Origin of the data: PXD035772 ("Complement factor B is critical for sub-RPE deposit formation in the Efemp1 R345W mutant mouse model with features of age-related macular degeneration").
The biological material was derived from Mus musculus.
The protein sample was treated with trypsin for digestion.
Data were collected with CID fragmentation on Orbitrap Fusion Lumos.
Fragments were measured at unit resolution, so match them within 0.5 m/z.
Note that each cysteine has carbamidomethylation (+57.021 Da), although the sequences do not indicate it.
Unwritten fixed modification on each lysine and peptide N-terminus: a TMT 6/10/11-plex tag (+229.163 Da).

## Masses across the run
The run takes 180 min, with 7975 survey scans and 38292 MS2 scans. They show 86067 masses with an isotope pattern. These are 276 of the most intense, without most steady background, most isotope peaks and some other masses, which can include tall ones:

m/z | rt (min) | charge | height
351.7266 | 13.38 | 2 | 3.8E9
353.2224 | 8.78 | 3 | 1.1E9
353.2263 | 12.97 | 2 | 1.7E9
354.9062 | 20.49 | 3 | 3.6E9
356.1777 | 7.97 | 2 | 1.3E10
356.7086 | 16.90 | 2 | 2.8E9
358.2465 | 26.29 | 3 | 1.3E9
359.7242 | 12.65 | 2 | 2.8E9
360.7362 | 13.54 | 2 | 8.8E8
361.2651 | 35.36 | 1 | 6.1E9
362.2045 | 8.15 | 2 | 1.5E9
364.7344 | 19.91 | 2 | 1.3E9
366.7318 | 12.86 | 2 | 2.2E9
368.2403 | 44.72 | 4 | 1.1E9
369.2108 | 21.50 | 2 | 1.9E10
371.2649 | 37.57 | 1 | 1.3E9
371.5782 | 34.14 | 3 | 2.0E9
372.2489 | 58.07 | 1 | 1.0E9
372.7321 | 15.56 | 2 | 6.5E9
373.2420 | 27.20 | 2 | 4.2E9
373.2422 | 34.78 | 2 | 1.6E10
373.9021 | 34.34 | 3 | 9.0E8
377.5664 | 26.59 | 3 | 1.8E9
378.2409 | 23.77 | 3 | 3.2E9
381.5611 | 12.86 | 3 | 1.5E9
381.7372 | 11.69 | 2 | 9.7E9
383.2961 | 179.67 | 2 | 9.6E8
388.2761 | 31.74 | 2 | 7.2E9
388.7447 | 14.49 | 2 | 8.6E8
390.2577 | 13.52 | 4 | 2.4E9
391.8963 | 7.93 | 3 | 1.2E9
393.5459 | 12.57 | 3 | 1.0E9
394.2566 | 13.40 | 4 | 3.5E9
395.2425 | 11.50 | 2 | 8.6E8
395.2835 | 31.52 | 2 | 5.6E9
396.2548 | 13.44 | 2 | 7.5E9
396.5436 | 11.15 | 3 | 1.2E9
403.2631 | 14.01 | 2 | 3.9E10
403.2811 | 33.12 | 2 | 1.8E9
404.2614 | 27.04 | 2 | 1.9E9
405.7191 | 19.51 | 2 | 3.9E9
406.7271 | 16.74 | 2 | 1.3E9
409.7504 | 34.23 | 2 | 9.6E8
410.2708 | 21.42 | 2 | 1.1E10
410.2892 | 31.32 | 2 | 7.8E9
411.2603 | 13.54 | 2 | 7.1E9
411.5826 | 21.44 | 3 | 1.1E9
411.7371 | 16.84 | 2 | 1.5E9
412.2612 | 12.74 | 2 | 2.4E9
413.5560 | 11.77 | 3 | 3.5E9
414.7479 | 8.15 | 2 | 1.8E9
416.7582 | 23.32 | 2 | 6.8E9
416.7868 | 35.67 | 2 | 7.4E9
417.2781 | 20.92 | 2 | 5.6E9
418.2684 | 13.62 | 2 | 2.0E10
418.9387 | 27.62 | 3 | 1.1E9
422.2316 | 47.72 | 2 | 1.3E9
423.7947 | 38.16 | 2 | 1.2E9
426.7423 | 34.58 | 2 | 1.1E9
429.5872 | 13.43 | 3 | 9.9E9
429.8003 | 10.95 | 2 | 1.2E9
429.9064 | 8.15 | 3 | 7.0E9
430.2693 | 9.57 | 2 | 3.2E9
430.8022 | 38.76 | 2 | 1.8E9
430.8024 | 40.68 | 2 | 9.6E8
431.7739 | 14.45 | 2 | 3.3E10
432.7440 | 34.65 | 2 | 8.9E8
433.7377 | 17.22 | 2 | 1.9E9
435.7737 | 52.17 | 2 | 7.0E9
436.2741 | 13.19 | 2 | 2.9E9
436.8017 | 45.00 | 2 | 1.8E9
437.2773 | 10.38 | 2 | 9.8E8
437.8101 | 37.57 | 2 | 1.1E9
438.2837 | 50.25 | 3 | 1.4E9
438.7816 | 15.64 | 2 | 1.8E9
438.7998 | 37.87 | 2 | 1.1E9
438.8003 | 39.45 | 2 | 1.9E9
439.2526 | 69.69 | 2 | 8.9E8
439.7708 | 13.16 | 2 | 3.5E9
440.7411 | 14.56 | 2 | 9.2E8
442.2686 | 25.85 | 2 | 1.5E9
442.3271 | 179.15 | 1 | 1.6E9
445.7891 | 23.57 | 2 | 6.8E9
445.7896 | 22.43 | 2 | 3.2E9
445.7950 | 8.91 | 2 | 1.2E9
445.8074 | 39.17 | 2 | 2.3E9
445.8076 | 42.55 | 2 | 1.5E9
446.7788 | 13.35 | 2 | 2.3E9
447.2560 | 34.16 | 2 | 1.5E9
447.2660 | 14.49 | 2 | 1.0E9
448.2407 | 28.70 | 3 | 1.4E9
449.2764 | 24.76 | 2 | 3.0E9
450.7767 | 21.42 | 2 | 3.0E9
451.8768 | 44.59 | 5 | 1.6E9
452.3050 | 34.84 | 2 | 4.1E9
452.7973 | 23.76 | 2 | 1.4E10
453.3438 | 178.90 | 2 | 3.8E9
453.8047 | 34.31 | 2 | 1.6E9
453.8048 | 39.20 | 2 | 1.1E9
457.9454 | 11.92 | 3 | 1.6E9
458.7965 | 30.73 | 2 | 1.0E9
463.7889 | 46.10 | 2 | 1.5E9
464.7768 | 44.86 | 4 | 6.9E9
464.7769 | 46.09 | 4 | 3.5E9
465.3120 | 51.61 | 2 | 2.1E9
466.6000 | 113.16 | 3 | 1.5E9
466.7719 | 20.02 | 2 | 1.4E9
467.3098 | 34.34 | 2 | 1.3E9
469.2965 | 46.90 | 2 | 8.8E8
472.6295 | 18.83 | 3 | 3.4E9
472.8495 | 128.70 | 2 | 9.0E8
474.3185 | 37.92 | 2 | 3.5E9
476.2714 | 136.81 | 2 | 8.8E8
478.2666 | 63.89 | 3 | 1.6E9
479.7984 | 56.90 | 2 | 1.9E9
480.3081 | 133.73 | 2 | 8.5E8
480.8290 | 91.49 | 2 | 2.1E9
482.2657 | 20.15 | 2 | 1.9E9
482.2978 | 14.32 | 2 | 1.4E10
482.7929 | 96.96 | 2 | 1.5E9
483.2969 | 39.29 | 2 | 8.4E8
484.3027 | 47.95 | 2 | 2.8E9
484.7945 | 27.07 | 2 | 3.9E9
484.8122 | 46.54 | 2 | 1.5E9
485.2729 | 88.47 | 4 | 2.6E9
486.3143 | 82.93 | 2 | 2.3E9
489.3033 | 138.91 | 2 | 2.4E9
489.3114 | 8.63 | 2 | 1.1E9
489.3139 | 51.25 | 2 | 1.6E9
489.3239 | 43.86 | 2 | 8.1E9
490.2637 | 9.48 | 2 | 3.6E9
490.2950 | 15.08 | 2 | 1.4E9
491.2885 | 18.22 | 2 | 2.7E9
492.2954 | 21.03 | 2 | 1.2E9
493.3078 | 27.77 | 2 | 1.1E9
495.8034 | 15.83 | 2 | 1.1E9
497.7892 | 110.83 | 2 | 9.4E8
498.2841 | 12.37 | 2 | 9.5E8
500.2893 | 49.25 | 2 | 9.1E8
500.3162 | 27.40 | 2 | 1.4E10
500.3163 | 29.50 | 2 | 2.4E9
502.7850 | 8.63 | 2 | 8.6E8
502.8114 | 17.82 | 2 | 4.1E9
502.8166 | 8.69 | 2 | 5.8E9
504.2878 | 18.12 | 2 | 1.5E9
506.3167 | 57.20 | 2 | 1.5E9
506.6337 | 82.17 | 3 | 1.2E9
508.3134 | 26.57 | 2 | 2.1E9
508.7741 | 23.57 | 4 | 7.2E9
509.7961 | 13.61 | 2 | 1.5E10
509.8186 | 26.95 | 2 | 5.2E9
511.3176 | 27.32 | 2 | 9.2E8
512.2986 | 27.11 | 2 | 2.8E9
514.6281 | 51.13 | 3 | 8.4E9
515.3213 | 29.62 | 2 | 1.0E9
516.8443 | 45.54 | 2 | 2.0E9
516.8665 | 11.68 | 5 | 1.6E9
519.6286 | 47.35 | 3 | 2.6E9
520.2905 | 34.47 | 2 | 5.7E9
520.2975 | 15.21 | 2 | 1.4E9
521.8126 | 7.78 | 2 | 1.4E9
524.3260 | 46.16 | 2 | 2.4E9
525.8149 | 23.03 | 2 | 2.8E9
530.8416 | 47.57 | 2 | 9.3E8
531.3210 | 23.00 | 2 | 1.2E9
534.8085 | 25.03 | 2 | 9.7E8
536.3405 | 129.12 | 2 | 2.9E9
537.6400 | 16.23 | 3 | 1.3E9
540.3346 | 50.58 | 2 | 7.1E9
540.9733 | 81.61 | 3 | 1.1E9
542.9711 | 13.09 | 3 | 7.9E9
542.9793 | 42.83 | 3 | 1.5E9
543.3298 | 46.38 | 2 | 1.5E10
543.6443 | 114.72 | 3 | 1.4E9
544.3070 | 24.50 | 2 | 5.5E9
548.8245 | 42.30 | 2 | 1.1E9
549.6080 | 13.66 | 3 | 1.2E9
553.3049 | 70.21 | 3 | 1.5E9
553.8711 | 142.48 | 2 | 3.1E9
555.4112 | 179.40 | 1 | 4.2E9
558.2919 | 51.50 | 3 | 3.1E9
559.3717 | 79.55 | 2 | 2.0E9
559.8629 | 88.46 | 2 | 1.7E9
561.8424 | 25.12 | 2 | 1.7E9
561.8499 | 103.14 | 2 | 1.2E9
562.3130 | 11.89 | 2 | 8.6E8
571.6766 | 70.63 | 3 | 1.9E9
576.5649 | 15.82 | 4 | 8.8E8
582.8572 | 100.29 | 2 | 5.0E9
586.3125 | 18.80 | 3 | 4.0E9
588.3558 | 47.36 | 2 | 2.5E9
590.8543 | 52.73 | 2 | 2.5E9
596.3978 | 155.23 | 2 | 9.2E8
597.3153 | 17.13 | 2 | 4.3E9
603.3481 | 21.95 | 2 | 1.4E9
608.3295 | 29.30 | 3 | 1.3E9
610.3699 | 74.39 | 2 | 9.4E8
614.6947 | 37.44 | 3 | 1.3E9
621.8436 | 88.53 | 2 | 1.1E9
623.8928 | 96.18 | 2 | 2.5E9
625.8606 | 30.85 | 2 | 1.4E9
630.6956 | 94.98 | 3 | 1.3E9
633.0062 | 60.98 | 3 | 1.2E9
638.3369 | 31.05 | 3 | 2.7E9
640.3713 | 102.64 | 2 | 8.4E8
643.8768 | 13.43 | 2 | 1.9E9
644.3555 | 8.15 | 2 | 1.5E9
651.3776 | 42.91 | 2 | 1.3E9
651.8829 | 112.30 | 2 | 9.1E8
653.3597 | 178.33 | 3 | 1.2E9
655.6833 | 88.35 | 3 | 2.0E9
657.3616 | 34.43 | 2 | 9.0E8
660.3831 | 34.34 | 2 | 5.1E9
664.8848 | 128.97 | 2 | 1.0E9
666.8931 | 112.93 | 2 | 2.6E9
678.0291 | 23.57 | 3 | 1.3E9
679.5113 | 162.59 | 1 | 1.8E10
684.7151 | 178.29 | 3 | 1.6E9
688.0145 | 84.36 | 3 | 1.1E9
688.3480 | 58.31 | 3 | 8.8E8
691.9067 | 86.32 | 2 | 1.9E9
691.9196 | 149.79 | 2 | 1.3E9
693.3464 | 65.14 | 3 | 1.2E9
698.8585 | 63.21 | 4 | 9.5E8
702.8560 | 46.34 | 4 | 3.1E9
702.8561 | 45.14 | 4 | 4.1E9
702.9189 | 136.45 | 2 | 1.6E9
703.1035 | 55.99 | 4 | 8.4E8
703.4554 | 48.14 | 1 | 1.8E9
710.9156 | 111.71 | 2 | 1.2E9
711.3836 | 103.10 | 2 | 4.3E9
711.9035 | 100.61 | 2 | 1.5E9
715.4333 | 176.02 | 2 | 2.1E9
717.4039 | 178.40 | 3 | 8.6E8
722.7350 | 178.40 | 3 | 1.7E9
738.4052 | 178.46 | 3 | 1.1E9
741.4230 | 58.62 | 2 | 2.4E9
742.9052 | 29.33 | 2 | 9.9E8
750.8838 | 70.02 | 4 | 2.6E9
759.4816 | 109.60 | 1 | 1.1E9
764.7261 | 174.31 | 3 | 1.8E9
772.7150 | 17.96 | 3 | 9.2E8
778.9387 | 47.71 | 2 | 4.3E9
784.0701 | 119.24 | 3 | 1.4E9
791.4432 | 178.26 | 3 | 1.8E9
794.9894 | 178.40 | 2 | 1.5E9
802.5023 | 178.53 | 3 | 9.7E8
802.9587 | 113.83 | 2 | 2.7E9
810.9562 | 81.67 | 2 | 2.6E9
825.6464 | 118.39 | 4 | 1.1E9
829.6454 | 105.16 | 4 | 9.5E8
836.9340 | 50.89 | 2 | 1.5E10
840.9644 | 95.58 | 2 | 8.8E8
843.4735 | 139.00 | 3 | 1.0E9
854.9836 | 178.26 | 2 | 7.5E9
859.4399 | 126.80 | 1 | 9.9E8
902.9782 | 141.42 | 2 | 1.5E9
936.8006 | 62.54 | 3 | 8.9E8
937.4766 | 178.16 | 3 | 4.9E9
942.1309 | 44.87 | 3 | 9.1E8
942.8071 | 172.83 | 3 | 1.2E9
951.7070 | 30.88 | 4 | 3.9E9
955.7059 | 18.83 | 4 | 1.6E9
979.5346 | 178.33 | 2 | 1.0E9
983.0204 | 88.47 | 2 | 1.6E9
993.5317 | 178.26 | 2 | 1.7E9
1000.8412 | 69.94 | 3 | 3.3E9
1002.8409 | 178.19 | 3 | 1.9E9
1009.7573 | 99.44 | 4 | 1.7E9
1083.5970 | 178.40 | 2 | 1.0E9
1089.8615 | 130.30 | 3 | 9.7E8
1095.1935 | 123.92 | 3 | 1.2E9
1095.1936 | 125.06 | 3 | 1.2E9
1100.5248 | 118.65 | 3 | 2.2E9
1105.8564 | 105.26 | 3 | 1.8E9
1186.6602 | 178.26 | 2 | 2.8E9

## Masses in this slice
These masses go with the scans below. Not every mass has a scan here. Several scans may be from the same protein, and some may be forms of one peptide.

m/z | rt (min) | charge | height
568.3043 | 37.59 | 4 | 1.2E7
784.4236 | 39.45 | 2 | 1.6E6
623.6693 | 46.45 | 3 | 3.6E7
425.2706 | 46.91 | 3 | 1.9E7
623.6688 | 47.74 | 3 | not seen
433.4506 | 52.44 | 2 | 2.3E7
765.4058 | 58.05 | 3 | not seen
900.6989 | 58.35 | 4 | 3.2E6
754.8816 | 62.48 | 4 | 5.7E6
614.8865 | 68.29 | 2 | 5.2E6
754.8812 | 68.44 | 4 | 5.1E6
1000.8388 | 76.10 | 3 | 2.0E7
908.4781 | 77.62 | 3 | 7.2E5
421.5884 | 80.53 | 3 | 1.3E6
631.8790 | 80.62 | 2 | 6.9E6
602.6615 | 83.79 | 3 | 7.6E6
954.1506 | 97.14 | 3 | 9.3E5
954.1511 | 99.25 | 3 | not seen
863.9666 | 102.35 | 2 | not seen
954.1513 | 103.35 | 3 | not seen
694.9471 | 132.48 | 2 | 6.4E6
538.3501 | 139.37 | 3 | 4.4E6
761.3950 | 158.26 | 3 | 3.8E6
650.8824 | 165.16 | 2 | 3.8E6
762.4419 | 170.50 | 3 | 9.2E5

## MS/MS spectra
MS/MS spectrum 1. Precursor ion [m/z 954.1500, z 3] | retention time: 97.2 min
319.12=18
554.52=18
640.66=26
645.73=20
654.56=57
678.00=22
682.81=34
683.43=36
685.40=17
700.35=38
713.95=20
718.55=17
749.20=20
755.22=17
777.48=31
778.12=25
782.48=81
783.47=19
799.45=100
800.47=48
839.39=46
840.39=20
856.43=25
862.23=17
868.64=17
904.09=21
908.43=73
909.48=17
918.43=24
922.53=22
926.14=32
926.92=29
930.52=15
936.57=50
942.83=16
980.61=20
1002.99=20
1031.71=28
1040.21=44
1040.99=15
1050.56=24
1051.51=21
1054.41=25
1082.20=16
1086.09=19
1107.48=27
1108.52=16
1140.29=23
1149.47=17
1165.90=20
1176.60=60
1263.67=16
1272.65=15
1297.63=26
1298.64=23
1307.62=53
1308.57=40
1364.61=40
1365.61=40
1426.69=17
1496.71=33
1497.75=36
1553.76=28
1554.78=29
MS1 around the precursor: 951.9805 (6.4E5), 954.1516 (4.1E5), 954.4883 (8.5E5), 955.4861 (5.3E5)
Suggested sequence: GENGIVGPTGSVGAAGP[Oxidation]SGPNGPP[Oxidation]GPVGSR
Chance of being right: 65%
Source protein: Collagen alpha-2(I) chain (Col1a2, Q01149), if the peptide is right
Matched peaks:
y3	319.12
y12^2	554.52
y14^2	654.56
b13^2	678.00
y15^2	682.81
y7	685.40
b5	700.35
y16^2	718.55
b15^2	749.20
b16^2	777.48
y18^2 or y8	782.48
b6	799.45
b6 isotope	800.47
y9	839.39
y9 isotope	840.39
b7	856.43
b18-H2O^2	868.64
y21^2	904.09
y23^2	1002.99
y24^2	1031.71
b22^2	1040.21
y11	1050.56
b9	1054.41
y12	1107.48
y12 isotope	1108.52
y27^2	1165.90
b12	1297.63
b12 isotope	1298.64
y14	1307.62
y14 isotope	1308.57
y15	1364.61
y15 isotope	1365.61
b15	1496.71
b15 isotope	1497.75
b16	1553.76
b16 isotope	1554.78

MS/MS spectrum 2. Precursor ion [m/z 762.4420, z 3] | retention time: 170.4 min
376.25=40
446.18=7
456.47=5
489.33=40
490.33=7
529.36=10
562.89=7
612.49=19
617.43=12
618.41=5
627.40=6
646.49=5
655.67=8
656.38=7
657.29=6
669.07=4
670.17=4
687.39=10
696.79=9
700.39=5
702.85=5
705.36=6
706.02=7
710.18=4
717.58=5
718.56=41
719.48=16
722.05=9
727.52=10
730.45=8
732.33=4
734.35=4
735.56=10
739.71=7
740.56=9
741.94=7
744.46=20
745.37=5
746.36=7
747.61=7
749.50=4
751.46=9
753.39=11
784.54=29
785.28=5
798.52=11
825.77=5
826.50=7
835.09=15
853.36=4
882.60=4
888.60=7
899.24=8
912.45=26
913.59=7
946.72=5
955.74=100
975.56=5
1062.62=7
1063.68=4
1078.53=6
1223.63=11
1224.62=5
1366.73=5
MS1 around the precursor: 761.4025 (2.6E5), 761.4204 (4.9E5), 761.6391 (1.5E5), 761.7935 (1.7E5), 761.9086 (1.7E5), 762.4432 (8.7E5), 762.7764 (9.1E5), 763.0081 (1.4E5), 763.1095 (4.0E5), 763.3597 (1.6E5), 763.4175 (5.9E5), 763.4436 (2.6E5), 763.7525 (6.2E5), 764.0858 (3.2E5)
Suggested sequence: VSLPTANPDVSSGITQIK
Chance of being right: 99%
Source protein: Metabotropic glycine receptor (Gpr158, Q8C419)
Matched peaks:
y1	376.25
y2	489.33
y2 isotope	490.33
b3	529.36
b9^2	562.89
b10^2	612.49
y3	617.43
y3 isotope	618.41
y11^2	687.39
y4-H2O	700.39
y4	718.56
y4 isotope	719.48
b5	727.52
y12-H2O^2	735.56
y12^2	744.46
b14^2	784.54
b6	798.52
b15^2	835.09
y6	888.60
b16^2	899.24
b7	912.45
b7 isotope	913.59
b17^2	955.74
y7	975.56
y8	1062.62
y8 isotope	1063.68
b10	1223.63
b10 isotope	1224.62

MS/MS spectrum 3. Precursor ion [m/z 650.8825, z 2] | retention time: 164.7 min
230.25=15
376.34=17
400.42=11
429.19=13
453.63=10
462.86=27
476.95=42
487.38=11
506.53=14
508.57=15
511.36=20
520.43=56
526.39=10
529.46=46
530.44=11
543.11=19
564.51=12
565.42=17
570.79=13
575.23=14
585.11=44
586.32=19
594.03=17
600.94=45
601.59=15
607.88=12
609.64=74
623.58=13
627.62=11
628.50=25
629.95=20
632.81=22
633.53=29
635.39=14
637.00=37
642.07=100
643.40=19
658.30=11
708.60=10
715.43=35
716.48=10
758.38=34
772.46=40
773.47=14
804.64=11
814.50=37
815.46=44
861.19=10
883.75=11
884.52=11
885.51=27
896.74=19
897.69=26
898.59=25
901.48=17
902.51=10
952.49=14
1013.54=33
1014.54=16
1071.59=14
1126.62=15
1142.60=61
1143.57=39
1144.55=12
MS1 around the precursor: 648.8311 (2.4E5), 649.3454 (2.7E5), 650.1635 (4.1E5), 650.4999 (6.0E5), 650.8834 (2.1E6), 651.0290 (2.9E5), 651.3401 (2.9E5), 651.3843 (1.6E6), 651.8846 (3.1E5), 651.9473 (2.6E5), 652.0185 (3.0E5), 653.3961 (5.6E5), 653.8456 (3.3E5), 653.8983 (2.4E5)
Suggested sequence: GLEWVAQIR
Chance of being right: 99%
Source protein: Immmunoglobulin heavy chain variable region (U5JE43)
Matched peaks:
b2	400.42
y4	487.38
b3-H2O	511.36
b3	529.46
b3 isotope	530.44
precursor-H2O^2	642.07
b4	715.43
b4 isotope	716.48
y6	772.46
y6 isotope	773.47
b5	814.50
b6	885.51
y7	901.48
y7 isotope	902.51
b7	1013.54
b8	1126.62

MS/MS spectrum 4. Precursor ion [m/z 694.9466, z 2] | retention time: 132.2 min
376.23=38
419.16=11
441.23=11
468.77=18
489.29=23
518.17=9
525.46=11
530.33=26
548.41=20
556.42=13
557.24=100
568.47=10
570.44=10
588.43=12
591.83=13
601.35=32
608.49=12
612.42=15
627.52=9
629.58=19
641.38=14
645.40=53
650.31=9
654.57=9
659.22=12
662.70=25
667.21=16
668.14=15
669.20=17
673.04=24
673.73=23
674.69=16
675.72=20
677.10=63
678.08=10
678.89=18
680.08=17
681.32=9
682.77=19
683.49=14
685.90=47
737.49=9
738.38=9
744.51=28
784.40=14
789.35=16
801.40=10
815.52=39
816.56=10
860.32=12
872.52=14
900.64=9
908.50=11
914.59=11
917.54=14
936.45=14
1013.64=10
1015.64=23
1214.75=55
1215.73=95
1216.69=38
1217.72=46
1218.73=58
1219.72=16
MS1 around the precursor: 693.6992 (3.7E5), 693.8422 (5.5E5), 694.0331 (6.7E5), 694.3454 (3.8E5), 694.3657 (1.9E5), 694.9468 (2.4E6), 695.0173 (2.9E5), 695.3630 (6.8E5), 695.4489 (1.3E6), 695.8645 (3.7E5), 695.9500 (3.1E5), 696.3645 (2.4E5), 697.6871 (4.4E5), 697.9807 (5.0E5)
Suggested sequence: QMRRLVK
Chance of being right: 55%
Source protein: Uncharacterized protein (Q3UUP7), if the peptide is right
Matched peaks:
y1	376.23
b2	489.29
y3-H2O	570.44
y3	588.43
b3	645.40
precursor-H2O^2	685.90
y4	744.51
b4-NH3	784.40
b4	801.40
y5	900.64
b5	914.59
b6	1013.64

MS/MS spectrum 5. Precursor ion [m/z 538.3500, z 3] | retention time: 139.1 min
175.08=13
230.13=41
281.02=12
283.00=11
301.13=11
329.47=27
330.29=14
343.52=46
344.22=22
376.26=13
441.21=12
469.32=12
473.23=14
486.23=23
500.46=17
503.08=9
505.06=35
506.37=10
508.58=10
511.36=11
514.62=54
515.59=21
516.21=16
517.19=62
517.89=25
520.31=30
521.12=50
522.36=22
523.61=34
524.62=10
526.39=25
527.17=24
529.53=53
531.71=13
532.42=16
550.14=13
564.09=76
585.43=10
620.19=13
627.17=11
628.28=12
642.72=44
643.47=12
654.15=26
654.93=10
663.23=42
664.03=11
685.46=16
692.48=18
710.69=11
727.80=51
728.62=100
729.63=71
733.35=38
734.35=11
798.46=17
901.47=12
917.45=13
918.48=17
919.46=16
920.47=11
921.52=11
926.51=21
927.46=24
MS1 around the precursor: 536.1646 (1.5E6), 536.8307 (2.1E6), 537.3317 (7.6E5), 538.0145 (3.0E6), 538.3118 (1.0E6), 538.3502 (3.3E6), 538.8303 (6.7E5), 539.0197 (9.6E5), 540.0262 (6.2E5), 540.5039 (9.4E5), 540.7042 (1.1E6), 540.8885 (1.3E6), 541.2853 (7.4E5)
Suggested sequence: VKPPFVPTIR at M+1
Chance of being right: 98%
Source protein: Serine/threonine-protein kinase N2 (Pkn2, Q8BWW9)
Matched peaks:
y1	175.08
y4-NH3	469.32
y4	486.23
b5^2	514.62
b6^2	564.09
y5	585.43
y9^2	642.72
b8^2	663.23
y8	926.51

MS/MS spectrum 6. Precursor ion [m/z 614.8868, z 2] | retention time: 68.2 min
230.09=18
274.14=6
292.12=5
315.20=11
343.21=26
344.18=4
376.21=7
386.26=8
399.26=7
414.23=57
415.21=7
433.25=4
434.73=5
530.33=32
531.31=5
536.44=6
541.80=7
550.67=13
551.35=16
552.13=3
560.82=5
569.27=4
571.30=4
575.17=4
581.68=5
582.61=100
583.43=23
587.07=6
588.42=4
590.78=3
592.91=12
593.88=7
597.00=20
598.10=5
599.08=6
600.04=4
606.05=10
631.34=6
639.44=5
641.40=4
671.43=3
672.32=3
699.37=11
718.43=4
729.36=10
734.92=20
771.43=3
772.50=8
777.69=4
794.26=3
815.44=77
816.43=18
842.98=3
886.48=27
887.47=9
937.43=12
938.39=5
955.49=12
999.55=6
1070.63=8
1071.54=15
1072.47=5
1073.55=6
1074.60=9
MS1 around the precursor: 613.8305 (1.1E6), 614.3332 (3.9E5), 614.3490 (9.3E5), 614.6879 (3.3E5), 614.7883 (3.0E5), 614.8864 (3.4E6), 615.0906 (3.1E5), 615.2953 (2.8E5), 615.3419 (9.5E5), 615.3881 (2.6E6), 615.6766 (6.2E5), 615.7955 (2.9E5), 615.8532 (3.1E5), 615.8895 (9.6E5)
Suggested sequence: LAPSTPGK
Chance of being right: 99%
Source protein: Erythrocyte membrane protein band 4.1 like 1 (Epb41l1, E9PV14)
Matched peaks:
a1	315.20
b1	343.21
y1	376.21
a2	386.26
b2	414.23
y2	433.25
y3	530.33
y3 isotope	531.31
precursor-H2O^2	606.05
y4	631.34
a5	671.43
b5	699.37
y5	718.43
y6	815.44
y6 isotope	816.43
y7	886.48
y7 isotope	887.47

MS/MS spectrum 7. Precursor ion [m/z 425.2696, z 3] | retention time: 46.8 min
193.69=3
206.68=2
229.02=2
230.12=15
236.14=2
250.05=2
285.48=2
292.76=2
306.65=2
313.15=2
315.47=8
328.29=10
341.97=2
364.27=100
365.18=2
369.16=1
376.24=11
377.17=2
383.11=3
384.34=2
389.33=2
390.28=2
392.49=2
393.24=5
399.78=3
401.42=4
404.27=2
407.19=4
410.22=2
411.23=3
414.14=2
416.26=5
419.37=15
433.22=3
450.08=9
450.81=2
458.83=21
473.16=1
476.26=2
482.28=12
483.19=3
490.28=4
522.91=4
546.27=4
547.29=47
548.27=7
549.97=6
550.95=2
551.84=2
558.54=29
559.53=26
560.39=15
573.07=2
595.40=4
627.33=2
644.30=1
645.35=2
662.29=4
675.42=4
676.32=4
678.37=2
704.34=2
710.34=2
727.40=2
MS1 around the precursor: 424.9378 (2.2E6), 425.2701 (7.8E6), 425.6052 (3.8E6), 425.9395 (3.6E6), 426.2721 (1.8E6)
Suggested sequence: RILDGNK
Chance of being right: 98%
Source protein: Transportin-2 (Tnpo2, Q99LG2)
Matched peaks:
b4^2	364.27
y1	376.24
y1 isotope	377.17
precursor-H2O^3	419.37
b6^2	450.08
b2-NH3	482.28
b2-NH3 isotope	483.19
y2	490.28
y3	547.29
y3 isotope	548.27
b3-NH3	595.40
y4	662.29
b4	727.40

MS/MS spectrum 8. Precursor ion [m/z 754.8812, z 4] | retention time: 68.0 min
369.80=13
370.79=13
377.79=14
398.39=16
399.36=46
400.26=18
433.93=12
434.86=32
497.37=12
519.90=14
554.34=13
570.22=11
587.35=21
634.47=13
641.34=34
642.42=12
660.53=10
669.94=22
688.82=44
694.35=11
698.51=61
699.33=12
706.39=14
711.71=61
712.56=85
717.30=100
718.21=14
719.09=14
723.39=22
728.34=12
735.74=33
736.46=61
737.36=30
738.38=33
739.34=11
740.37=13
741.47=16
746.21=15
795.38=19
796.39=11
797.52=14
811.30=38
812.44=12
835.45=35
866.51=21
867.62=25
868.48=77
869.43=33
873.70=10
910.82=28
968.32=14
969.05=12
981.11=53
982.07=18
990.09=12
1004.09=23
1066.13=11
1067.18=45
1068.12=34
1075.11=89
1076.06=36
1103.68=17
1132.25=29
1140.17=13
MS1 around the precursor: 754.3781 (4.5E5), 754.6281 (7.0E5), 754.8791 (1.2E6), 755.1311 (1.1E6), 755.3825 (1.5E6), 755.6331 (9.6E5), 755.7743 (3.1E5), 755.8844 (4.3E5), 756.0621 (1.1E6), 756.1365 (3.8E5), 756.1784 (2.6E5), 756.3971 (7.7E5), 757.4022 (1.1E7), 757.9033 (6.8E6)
Suggested sequence: no peptide assigned

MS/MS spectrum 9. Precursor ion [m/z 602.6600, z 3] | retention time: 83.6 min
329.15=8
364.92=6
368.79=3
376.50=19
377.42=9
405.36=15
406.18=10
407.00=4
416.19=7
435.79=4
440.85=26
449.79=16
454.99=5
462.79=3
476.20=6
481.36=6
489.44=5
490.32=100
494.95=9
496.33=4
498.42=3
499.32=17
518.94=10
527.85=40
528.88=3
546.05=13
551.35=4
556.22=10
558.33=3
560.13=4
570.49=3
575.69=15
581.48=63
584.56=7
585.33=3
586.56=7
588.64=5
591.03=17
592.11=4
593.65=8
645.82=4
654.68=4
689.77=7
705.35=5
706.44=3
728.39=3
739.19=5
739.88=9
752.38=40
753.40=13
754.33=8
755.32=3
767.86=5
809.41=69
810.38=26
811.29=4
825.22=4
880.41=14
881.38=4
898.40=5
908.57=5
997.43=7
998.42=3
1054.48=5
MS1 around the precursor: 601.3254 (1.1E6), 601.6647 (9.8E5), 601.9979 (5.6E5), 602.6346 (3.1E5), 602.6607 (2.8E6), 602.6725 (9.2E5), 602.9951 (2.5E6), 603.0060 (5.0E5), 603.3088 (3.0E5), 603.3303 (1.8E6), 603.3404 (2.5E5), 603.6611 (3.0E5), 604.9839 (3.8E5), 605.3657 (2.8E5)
Suggested sequence: GEP[Oxidation]GPAGSVGPVGAVGPR
Chance of being right: 70%
Source protein: Collagen alpha-2(I) chain (Col1a2, Q01149), if the peptide is right
Matched peaks:
y3	329.15
y9^2	405.36
b2	416.19
b8^2	449.79
b9-H2O^2	490.32
y11^2	498.42
y5 or b9^2	499.32
b10-H2O^2	518.94
b10^2	527.85
y6	556.22
b14^2	689.77
b15^2	739.88
y8	752.38
y8 isotope	753.40
b16^2	767.86
y9	809.41
y9 isotope	810.38
b8-H2O	880.41
b8-H2O isotope	881.38
b8	898.40
y10	908.57
b9	997.43
b9 isotope	998.42
b10	1054.48

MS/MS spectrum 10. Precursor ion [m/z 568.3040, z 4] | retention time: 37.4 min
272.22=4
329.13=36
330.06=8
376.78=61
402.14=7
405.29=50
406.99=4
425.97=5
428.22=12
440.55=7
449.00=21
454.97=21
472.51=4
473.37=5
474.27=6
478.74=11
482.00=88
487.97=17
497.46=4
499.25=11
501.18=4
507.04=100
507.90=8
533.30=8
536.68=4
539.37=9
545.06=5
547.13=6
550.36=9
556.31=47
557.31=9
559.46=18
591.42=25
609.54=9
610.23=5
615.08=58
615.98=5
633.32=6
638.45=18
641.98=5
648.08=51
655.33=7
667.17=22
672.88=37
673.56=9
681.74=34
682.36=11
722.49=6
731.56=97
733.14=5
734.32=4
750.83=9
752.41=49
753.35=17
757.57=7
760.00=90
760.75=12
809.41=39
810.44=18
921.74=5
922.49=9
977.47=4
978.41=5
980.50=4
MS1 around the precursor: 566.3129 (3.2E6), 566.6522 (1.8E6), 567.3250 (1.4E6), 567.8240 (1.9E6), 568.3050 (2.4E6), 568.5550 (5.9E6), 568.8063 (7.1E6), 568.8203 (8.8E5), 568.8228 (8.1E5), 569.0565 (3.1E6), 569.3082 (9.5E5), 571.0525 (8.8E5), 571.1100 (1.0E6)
Suggested sequence: no peptide assigned

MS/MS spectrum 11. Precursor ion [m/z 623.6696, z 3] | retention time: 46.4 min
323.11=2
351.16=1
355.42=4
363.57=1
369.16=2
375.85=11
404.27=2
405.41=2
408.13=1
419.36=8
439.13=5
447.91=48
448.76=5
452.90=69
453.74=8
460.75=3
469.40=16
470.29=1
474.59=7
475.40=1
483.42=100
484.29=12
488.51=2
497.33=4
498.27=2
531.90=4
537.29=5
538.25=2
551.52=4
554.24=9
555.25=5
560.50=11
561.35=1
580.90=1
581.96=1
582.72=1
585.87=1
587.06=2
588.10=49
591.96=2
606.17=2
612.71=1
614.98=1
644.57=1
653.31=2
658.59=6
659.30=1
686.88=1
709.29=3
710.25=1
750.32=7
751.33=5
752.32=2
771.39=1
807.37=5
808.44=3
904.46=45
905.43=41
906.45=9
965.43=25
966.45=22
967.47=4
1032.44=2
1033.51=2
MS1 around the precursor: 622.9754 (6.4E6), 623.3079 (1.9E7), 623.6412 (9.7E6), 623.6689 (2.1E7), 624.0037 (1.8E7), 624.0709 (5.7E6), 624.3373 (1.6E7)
Suggested sequence: GLHGDQGAPGPVGPAGPR
Chance of being right: 99%
Source protein: Collagen alpha-2(I) chain (Col1a2, Q01149)
Matched peaks:
y8^2	375.85
b6^2	419.36
b7^2	447.91
y10^2	452.90
b8^2	483.42
y5	497.33
b9^2	531.90
b3	537.29
y6	554.24
b10^2	560.50
b5	709.29
b5 isotope	710.25
y8	750.32
y9	807.37
y10	904.46
b8	965.43

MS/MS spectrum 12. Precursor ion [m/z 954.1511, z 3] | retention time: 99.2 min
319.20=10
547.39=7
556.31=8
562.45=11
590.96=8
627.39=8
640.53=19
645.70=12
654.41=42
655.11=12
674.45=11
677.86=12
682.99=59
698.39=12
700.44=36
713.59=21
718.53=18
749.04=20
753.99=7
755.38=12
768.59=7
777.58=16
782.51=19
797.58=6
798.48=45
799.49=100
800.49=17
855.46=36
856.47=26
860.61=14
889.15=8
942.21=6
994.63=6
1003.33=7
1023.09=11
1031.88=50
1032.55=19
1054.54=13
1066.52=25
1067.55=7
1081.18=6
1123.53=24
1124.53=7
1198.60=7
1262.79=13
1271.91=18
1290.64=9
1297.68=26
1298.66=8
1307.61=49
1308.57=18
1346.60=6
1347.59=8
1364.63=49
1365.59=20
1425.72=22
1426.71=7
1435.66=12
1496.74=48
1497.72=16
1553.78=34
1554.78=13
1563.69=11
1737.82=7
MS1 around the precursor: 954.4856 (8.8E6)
Suggested sequence: GENGIVGPTGSVGAAGPSGPNGP[Oxidation]P[Oxidation]GPVGSR
Chance of being right: 35%
Could also be: GENGIVGPTGSVGAAGPSGPNGPP[Oxidation]GP[Oxidation]VGSR, 35%
Source protein: Collagen alpha-2(I) chain (Col1a2, Q01149), if the peptide is right
Matched peaks, taking the likeliest candidate:
y3	319.20
b10^2	556.31
y12^2	562.45
y14^2	654.41
b13^2	677.86
y15^2	682.99
b5	700.44
b14^2	713.59
y16^2	718.53
b15^2	749.04
y17^2	753.99
b16-H2O^2	768.59
b16^2	777.58
y18^2	782.51
y8	798.48
b6	799.49
b6 isotope	800.49
y9	855.46
b18-H2O^2	860.61
b19-H2O^2	889.15
b22-H2O^2 or y24-NH3^2	1023.09
b22^2 or y24^2	1031.88
b9	1054.54
y11	1066.52
y11 isotope	1067.55
y25^2	1081.18
y12	1123.53
y12 isotope	1124.53
b11	1198.60
b27-H2O^2	1262.79
b27^2	1271.91
y14-NH3	1290.64
b12	1297.68
b12 isotope	1298.66
y14	1307.61
y14 isotope	1308.57
y15-H2O	1346.60
y15-NH3	1347.59
y15	1364.63
y15 isotope	1365.59
b14	1425.72
b14 isotope	1426.71
y16	1435.66
b15	1496.74
b15 isotope	1497.72
b16	1553.78
b16 isotope	1554.78
y18	1563.69
b18	1737.82

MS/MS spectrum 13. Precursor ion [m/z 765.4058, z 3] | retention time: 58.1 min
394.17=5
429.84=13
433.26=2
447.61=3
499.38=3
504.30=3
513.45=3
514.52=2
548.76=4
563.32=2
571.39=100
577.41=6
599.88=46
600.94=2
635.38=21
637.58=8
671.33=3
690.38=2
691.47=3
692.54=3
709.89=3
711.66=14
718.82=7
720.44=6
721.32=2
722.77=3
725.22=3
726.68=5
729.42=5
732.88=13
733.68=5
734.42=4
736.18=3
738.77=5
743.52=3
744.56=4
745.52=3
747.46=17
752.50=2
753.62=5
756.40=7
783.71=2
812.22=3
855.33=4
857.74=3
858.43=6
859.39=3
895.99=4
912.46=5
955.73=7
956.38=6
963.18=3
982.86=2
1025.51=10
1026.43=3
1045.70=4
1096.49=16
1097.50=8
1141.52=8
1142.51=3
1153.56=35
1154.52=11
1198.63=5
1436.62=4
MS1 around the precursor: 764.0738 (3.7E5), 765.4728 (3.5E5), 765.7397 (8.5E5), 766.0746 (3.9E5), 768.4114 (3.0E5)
Suggested sequence: TGP[Oxidation]P[Oxidation]GPSGIAGP[Oxidation]P[Oxidation]GP[Oxidation]P[Oxidation]GAAGK
Chance of being right: 65%
Could also be: TGPP[Oxidation]GP[Oxidation]SGIAGP[Oxidation]P[Oxidation]GP[Oxidation]P[Oxidation]GAAGK, 5%
Source protein: Collagen alpha-2(I) chain (Col1a2, Q01149), if the peptide is right
Matched peaks, taking the likeliest candidate:
y7^2	429.84
y2	433.26
y3	504.30
b10^2	548.76
y10^2	571.39
b11^2	577.41
y11^2	599.88
y12^2	635.38
b5	671.33
b13^2	690.38
b14^2	718.82
y14^2	720.44
b7	855.33
y7	858.43
y7 isotope	859.39
b18^2	895.99
b8	912.46
b9	1025.51
b9 isotope	1026.43
b10	1096.49
b10 isotope	1097.50
y10	1141.52
y10 isotope	1142.51
b11	1153.56
b11 isotope	1154.52
y11	1198.63
b14	1436.62

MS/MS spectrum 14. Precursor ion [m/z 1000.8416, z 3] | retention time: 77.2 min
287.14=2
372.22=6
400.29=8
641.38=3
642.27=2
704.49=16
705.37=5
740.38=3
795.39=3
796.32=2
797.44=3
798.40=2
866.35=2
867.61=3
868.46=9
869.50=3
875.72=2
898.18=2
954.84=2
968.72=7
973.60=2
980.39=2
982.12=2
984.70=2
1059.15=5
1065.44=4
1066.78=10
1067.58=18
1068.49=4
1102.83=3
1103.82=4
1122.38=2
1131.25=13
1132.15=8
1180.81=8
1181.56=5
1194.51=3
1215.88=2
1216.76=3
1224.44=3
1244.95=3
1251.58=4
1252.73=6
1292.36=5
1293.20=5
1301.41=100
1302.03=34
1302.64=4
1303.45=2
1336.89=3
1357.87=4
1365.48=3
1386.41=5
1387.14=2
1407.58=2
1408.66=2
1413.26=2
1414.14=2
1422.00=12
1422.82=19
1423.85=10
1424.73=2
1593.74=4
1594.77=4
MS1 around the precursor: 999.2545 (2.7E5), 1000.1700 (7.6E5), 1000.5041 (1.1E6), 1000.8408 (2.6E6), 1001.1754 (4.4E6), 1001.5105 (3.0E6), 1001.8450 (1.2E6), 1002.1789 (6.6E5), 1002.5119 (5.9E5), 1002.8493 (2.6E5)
Suggested sequence: GIP[Oxidation]GAVGAP[Oxidation]GPAGASGDRGEAGAAGPSGPAGPR
Chance of being right: 75%
Source protein: Collagen alpha-2(I) chain (Col1a2, Q01149), if the peptide is right
Matched peaks:
b1	287.14
a2	372.22
y4 or b2	400.29
y16^2	704.49
b6	740.38
y9	795.39
y9 isotope	796.32
b8	868.46
b20^2	968.72
y13	1065.44
y25^2	1066.78
y26^2	1102.83
b24^2	1103.82
y27^2	1131.25
b26^2 or y28^2	1180.81
y14	1194.51
b27^2	1224.44
y15	1251.58
b28^2	1252.73
y31^2 or b29^2	1301.41
b30^2	1336.89
y32^2	1357.87
b31^2	1365.48
b15	1422.00
b17	1593.74
b17 isotope	1594.77

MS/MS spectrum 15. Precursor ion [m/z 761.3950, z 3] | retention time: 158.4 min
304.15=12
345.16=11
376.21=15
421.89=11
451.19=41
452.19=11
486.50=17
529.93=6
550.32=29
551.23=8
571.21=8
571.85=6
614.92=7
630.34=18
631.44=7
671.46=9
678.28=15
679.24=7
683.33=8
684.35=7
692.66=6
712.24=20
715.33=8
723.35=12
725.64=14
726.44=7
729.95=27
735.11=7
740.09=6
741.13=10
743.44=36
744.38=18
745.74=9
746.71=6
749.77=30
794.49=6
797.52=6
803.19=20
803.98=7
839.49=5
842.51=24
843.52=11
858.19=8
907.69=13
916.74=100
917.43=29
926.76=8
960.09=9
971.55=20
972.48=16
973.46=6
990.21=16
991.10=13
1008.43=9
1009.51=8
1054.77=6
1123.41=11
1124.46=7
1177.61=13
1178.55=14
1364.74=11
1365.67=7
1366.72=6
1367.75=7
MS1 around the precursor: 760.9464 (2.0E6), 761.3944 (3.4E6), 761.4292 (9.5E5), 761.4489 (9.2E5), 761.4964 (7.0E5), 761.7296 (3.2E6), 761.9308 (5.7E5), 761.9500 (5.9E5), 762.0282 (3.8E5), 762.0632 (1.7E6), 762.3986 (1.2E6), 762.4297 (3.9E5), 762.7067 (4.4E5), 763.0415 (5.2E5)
Suggested sequence: TSLVIVESTDDQSQVFER
Chance of being right: 99%
Source protein: Ankyrin-2 (Ank2, Q8C8R3)
Matched peaks:
y2	304.15
b6^2	421.89
y3	451.19
y3 isotope	452.19
y4	550.32
y4 isotope	551.23
b4	630.34
b4 isotope	631.44
y5	678.28
y5 isotope	679.24
b5	743.44
b5 isotope	744.38
b13^2	803.19
b6	842.51
b6 isotope	843.52
b15^2	916.74
b7	971.55
b7 isotope	972.48
b16^2	990.21
y8	1008.43
b17^2	1054.77
y9	1123.41
y9 isotope	1124.46

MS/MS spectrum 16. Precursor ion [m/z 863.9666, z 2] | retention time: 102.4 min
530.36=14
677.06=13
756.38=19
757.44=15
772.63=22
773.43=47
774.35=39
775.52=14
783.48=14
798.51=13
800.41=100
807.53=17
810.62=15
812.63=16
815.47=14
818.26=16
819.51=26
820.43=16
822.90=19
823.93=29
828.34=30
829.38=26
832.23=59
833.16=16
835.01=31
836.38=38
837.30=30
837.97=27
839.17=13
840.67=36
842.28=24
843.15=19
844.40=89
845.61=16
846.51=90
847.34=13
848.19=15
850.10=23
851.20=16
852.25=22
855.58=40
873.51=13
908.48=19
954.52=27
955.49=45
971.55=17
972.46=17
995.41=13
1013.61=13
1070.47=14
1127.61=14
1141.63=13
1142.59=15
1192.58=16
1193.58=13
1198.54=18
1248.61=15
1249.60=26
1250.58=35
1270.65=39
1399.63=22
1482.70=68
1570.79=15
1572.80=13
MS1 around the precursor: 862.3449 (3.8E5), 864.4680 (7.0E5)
Suggested sequence: VNSAGDVVGLQPDAR
Chance of being right: 90%
Source protein: Rap guanine nucleotide exchange factor 3 (Rapgef3, Q8VCC8)
Matched peaks:
b3	530.36
y7 or b6-NH3	756.38
b6	773.43
y8	855.58
y9	954.52
b8	971.55
b10	1141.63

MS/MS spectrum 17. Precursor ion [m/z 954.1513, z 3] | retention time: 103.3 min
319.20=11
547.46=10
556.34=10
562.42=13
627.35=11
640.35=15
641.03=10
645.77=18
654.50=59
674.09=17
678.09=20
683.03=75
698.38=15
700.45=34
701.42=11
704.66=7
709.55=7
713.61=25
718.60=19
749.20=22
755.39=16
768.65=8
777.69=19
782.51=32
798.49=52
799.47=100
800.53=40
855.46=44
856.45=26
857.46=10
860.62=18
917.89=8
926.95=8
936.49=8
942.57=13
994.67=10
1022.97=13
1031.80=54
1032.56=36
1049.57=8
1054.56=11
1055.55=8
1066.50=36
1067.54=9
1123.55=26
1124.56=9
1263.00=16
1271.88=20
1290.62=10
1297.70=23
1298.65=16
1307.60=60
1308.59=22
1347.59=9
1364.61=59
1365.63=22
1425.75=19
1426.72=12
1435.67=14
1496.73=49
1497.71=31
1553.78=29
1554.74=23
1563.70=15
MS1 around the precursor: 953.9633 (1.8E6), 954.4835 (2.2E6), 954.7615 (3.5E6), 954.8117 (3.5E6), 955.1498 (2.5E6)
Suggested sequence: GENGIVGPTGSVGAAGPSGPNGPP[Oxidation]GP[Oxidation]VGSR
Chance of being right: 30%
Could also be: GENGIVGPTGSVGAAGPSGPNGP[Oxidation]P[Oxidation]GPVGSR, 5%
Source protein: Collagen alpha-2(I) chain (Col1a2, Q01149), if the peptide is right
Matched peaks, taking the likeliest candidate:
y3	319.20
y12^2	562.42
y14^2	654.50
y15^2	683.03
b5	700.45
y16-H2O^2	709.55
y16^2	718.60
b15^2	749.20
b16-H2O^2	768.65
b16^2	777.69
y18^2	782.51
y8	798.49
b6	799.47
b6 isotope	800.53
y9	855.46
b18-H2O^2	860.62
b8-NH3	936.49
b21-H2O^2 or y23-NH3^2	994.67
y24^2 or b22^2	1031.80
y11-NH3	1049.57
b9	1054.56
b9 isotope	1055.55
y11	1066.50
y11 isotope	1067.54
y12	1123.55
y12 isotope	1124.56
b27^2	1271.88
y14-NH3	1290.62
b12	1297.70
b12 isotope	1298.65
y14	1307.60
y14 isotope	1308.59
y15-NH3	1347.59
y15	1364.61
y15 isotope	1365.63
b14	1425.75
b14 isotope	1426.72
y16	1435.67
b15	1496.73
b15 isotope	1497.71
b16	1553.78
b16 isotope	1554.74
y18	1563.70

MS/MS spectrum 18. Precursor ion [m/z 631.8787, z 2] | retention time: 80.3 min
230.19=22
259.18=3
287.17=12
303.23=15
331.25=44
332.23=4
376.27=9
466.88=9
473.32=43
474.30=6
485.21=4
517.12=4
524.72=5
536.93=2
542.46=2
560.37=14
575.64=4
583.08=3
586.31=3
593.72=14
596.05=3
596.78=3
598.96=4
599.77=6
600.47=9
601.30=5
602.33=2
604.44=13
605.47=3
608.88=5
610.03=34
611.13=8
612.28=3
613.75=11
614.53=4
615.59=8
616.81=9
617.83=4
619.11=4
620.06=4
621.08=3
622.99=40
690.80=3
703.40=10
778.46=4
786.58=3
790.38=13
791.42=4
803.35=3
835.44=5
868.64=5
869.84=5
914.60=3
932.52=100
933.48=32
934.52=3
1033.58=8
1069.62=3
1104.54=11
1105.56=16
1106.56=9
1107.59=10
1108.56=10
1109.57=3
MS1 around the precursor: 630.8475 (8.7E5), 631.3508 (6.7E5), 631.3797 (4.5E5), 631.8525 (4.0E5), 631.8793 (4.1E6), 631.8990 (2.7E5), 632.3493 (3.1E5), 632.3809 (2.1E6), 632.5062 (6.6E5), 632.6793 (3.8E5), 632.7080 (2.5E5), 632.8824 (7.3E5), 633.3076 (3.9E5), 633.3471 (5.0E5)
Suggested sequence: TPGFASPK
Chance of being right: 98%
Source protein: Nuclear pore complex protein Nup153 (Nup153, E9Q3G8)
Matched peaks:
a1	303.23
b1	331.25
y1	376.27
y7^2	466.88
y2	473.32
y2 isotope	474.30
b3	485.21
y3	560.37
precursor-H2O^2	622.99
b5	703.40
y5	778.46
b6	790.38
b6 isotope	791.42
y6	835.44
y7-H2O	914.60
y7	932.52
y7 isotope	933.48

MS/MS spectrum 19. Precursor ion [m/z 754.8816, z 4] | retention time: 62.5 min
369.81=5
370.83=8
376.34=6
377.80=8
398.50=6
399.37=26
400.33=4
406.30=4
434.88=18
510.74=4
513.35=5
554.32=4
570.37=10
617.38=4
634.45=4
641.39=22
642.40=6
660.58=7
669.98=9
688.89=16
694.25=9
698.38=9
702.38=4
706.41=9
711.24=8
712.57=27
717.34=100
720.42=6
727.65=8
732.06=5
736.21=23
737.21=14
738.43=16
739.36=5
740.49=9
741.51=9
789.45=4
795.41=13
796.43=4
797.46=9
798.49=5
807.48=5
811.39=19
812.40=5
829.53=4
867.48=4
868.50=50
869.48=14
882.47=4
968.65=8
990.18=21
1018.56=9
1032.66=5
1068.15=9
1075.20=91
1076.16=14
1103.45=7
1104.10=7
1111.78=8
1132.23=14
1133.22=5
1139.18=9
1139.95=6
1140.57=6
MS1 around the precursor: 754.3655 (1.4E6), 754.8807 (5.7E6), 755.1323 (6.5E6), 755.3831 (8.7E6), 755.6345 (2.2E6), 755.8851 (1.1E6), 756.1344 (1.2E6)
Suggested sequence: unidentified

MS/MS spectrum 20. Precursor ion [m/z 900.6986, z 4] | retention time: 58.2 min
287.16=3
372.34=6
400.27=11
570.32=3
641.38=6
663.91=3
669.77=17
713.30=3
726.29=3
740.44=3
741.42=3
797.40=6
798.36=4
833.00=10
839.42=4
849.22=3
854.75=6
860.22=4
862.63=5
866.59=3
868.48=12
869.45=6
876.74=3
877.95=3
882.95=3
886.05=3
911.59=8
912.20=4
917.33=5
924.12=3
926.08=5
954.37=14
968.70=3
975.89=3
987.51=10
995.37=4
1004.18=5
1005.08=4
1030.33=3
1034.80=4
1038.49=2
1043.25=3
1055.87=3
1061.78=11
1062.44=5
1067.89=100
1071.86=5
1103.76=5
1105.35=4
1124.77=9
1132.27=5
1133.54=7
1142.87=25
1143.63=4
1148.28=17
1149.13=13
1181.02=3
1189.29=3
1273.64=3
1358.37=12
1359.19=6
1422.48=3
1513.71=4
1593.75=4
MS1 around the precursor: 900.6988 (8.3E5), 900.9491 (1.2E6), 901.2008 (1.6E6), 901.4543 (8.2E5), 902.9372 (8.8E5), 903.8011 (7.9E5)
Suggested sequence: GIP[Oxidation]GAVGAP[Oxidation]GPAGASGDRGEAGAAGPSGPAGPRGSP[Oxidation]GER
Chance of being right: 50%
Could also be: GIP[Oxidation]GAVGAP[Oxidation]GPAGASGDRGEAGAAGP[Oxidation]SGPAGPRGSPGER, 5%; GIP[Oxidation]GAVGAP[Oxidation]GPAGASGDRGEAGAAGPSGP[Oxidation]AGPRGSPGER, 5%; GIP[Oxidation]GAVGAP[Oxidation]GPAGASGDRGEAGAAGPSGPAGP[Oxidation]RGSPGER, 5%
Source protein: Collagen alpha-2(I) chain (Col1a2, Q01149), if the peptide is right
Matched peaks, taking the likeliest candidate:
a2	372.34
b2	400.27
b4	570.32
b5	641.38
y22^3 or y14^2	669.77
b6	740.44
y19^2	833.00
b8	868.48
b8 isotope	869.45
y21^2	926.08
y33^3	954.37
b20^2	968.70
y34^3	987.51
b10	1038.49
y23^2	1061.78
b23^2 or y37^3	1067.89
b24^2	1103.76
y25-H2O^2	1124.77
b25^2	1132.27
y25^2	1133.54
b38^3	1142.87

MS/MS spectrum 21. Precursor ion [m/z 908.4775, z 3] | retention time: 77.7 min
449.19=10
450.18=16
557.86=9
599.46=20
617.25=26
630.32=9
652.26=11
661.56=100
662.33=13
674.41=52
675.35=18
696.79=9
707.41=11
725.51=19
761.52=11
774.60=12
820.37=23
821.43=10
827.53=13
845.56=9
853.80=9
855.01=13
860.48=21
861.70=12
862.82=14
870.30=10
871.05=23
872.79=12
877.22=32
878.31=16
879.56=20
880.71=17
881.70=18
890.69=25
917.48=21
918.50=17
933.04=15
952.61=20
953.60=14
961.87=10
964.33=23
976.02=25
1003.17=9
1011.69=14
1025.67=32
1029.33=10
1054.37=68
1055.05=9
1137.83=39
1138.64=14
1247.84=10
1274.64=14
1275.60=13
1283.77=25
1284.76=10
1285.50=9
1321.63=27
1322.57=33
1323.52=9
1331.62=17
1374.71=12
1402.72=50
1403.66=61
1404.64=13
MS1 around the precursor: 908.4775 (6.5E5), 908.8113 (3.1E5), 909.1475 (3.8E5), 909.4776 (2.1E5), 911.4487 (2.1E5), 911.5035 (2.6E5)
Suggested sequence: GYP[Oxidation]GSIGPTGAAGAP[Oxidation]GPHGSVGP[Oxidation]AGK
Chance of being right: 60%
Could also be: GYP[Oxidation]GSIGPTGAAGAPGPH[Oxidation]GSVGP[Oxidation]AGK, 5%
Source protein: Collagen alpha-2(I) chain (Col1a2, Q01149), if the peptide is right
Matched peaks, taking the likeliest candidate:
b2	450.18
y4	617.25
y12^2	661.56
y5	674.41
y5 isotope	675.35
y13^2	696.79
b5	707.41
y14^2	725.51
b6	820.37
b6 isotope	821.43
y7	860.48
b7	877.22
b7 isotope	878.31
y8	917.48
y20^2	952.61
b20^2	976.02
b21^2	1025.67
y9 or b22^2	1054.37
y24^2	1137.83
b12	1274.64
b12 isotope	1275.60
y12	1321.63
b13	1331.62
b14	1402.72

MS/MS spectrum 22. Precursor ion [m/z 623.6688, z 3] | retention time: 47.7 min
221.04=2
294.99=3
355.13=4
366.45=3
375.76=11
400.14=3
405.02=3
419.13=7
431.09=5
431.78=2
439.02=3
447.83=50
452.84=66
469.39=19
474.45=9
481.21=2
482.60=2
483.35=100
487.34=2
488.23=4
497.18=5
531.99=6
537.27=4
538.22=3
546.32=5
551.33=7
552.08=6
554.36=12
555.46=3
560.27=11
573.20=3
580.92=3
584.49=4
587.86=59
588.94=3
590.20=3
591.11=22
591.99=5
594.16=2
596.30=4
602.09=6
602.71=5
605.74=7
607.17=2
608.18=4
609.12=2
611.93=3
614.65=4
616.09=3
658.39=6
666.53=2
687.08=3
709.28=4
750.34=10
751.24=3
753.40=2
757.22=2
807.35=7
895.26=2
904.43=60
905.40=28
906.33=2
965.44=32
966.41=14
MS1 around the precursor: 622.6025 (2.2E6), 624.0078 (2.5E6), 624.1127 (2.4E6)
The same precursor as scan 11. Recurring here: scan 11's b10^2, y5, y6, y8, y8^2, y9, y10 and y10^2.
Suggested sequence: GLHGDQGAPGPVGPAGPR
Chance of being right: 99%
Source protein: Collagen alpha-2(I) chain (Col1a2, Q01149)
Matched peaks:
y8^2	375.76
b7^2	447.83
y10^2	452.84
b8^2	483.35
y11^2	488.23
y5	497.18
b3	537.27
y6	554.36
y6 isotope	555.46
b10^2	560.27
y13^2	580.92
b5	709.28
y8	750.34
y8 isotope	751.24
y9	807.35
y10	904.43
y10 isotope	905.40
b8	965.44
b8 isotope	966.41

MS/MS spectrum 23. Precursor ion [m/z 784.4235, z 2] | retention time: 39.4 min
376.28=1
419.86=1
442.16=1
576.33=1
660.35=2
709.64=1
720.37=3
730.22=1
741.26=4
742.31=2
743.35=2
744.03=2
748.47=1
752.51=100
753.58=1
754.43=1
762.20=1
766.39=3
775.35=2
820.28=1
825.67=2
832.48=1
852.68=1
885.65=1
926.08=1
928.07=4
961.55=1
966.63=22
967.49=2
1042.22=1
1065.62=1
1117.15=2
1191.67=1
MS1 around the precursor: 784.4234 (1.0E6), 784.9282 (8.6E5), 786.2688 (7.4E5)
Suggested sequence: M[Oxidation]TEEQQSLK
Chance of being right: 90%
Source protein: Intraflagellar transport protein 74 homolog (Ift74, Q8BKE9)
Matched peaks: none made

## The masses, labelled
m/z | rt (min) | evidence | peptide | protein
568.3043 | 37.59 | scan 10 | unknown | -
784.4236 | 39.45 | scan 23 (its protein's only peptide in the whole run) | M[Oxidation]TEEQQSLK | Ift74 (rests on one peptide)
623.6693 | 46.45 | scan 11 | GLHGDQGAPGPVGPAGPR | Col1a2
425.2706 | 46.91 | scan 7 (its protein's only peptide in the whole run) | RILDGNK | Tnpo2 (rests on one peptide)
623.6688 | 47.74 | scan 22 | GLHGDQGAPGPVGPAGPR | Col1a2
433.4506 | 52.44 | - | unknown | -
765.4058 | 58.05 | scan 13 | TGP[Oxidation]P[Oxidation]GPSGIAGP[Oxidation]P[Oxidation]GP[Oxidation]P[Oxidation]GAAGK (uncertain) | Col1a2, if the peptide is right
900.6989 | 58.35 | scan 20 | GIP[Oxidation]GAVGAP[Oxidation]GPAGASGDRGEAGAAGPSGPAGPRGSP[Oxidation]GER (uncertain) | Col1a2, if the peptide is right
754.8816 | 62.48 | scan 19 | unknown | -
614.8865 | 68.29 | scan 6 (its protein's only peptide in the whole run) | LAPSTPGK | Epb41l1 (rests on one peptide)
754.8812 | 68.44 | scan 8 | unknown | -
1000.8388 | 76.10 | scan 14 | GIP[Oxidation]GAVGAP[Oxidation]GPAGASGDRGEAGAAGPSGPAGPR (uncertain) | Col1a2, if the peptide is right
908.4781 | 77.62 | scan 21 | GYP[Oxidation]GSIGPTGAAGAP[Oxidation]GPHGSVGP[Oxidation]AGK (uncertain) | Col1a2, if the peptide is right
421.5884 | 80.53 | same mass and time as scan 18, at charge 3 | TPGFASPK | Nup153
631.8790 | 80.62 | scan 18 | TPGFASPK | Nup153
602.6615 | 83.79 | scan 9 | GEP[Oxidation]GPAGSVGPVGAVGPR (uncertain) | Col1a2, if the peptide is right
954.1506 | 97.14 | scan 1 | GENGIVGPTGSVGAAGP[Oxidation]SGPNGPP[Oxidation]GPVGSR (uncertain) | Col1a2, if the peptide is right
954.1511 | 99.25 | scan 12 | GENGIVGPTGSVGAAGPSGPNGP[Oxidation]P[Oxidation]GPVGSR (only a guess) | Col1a2, if the peptide is right
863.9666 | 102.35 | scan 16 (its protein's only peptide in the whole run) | VNSAGDVVGLQPDAR | Rapgef3 (rests on one peptide)
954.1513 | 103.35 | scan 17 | GENGIVGPTGSVGAAGPSGPNGPP[Oxidation]GP[Oxidation]VGSR (only a guess) | Col1a2, if the peptide is right
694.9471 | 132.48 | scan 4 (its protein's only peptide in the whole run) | QMRRLVK (uncertain) | Uncharacterized protein (Q3UUP7), if the peptide is right (rests on one peptide)
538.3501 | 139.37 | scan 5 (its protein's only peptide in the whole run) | VKPPFVPTIR at M+1 | Pkn2 (rests on one peptide)
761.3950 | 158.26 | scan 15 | TSLVIVESTDDQSQVFER | Ank2
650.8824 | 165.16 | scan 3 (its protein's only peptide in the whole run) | GLEWVAQIR | Immmunoglobulin heavy chain variable region (U5JE43) (rests on one peptide)
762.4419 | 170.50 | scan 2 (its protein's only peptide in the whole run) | VSLPTANPDVSSGITQIK | Gpr158 (rests on one peptide)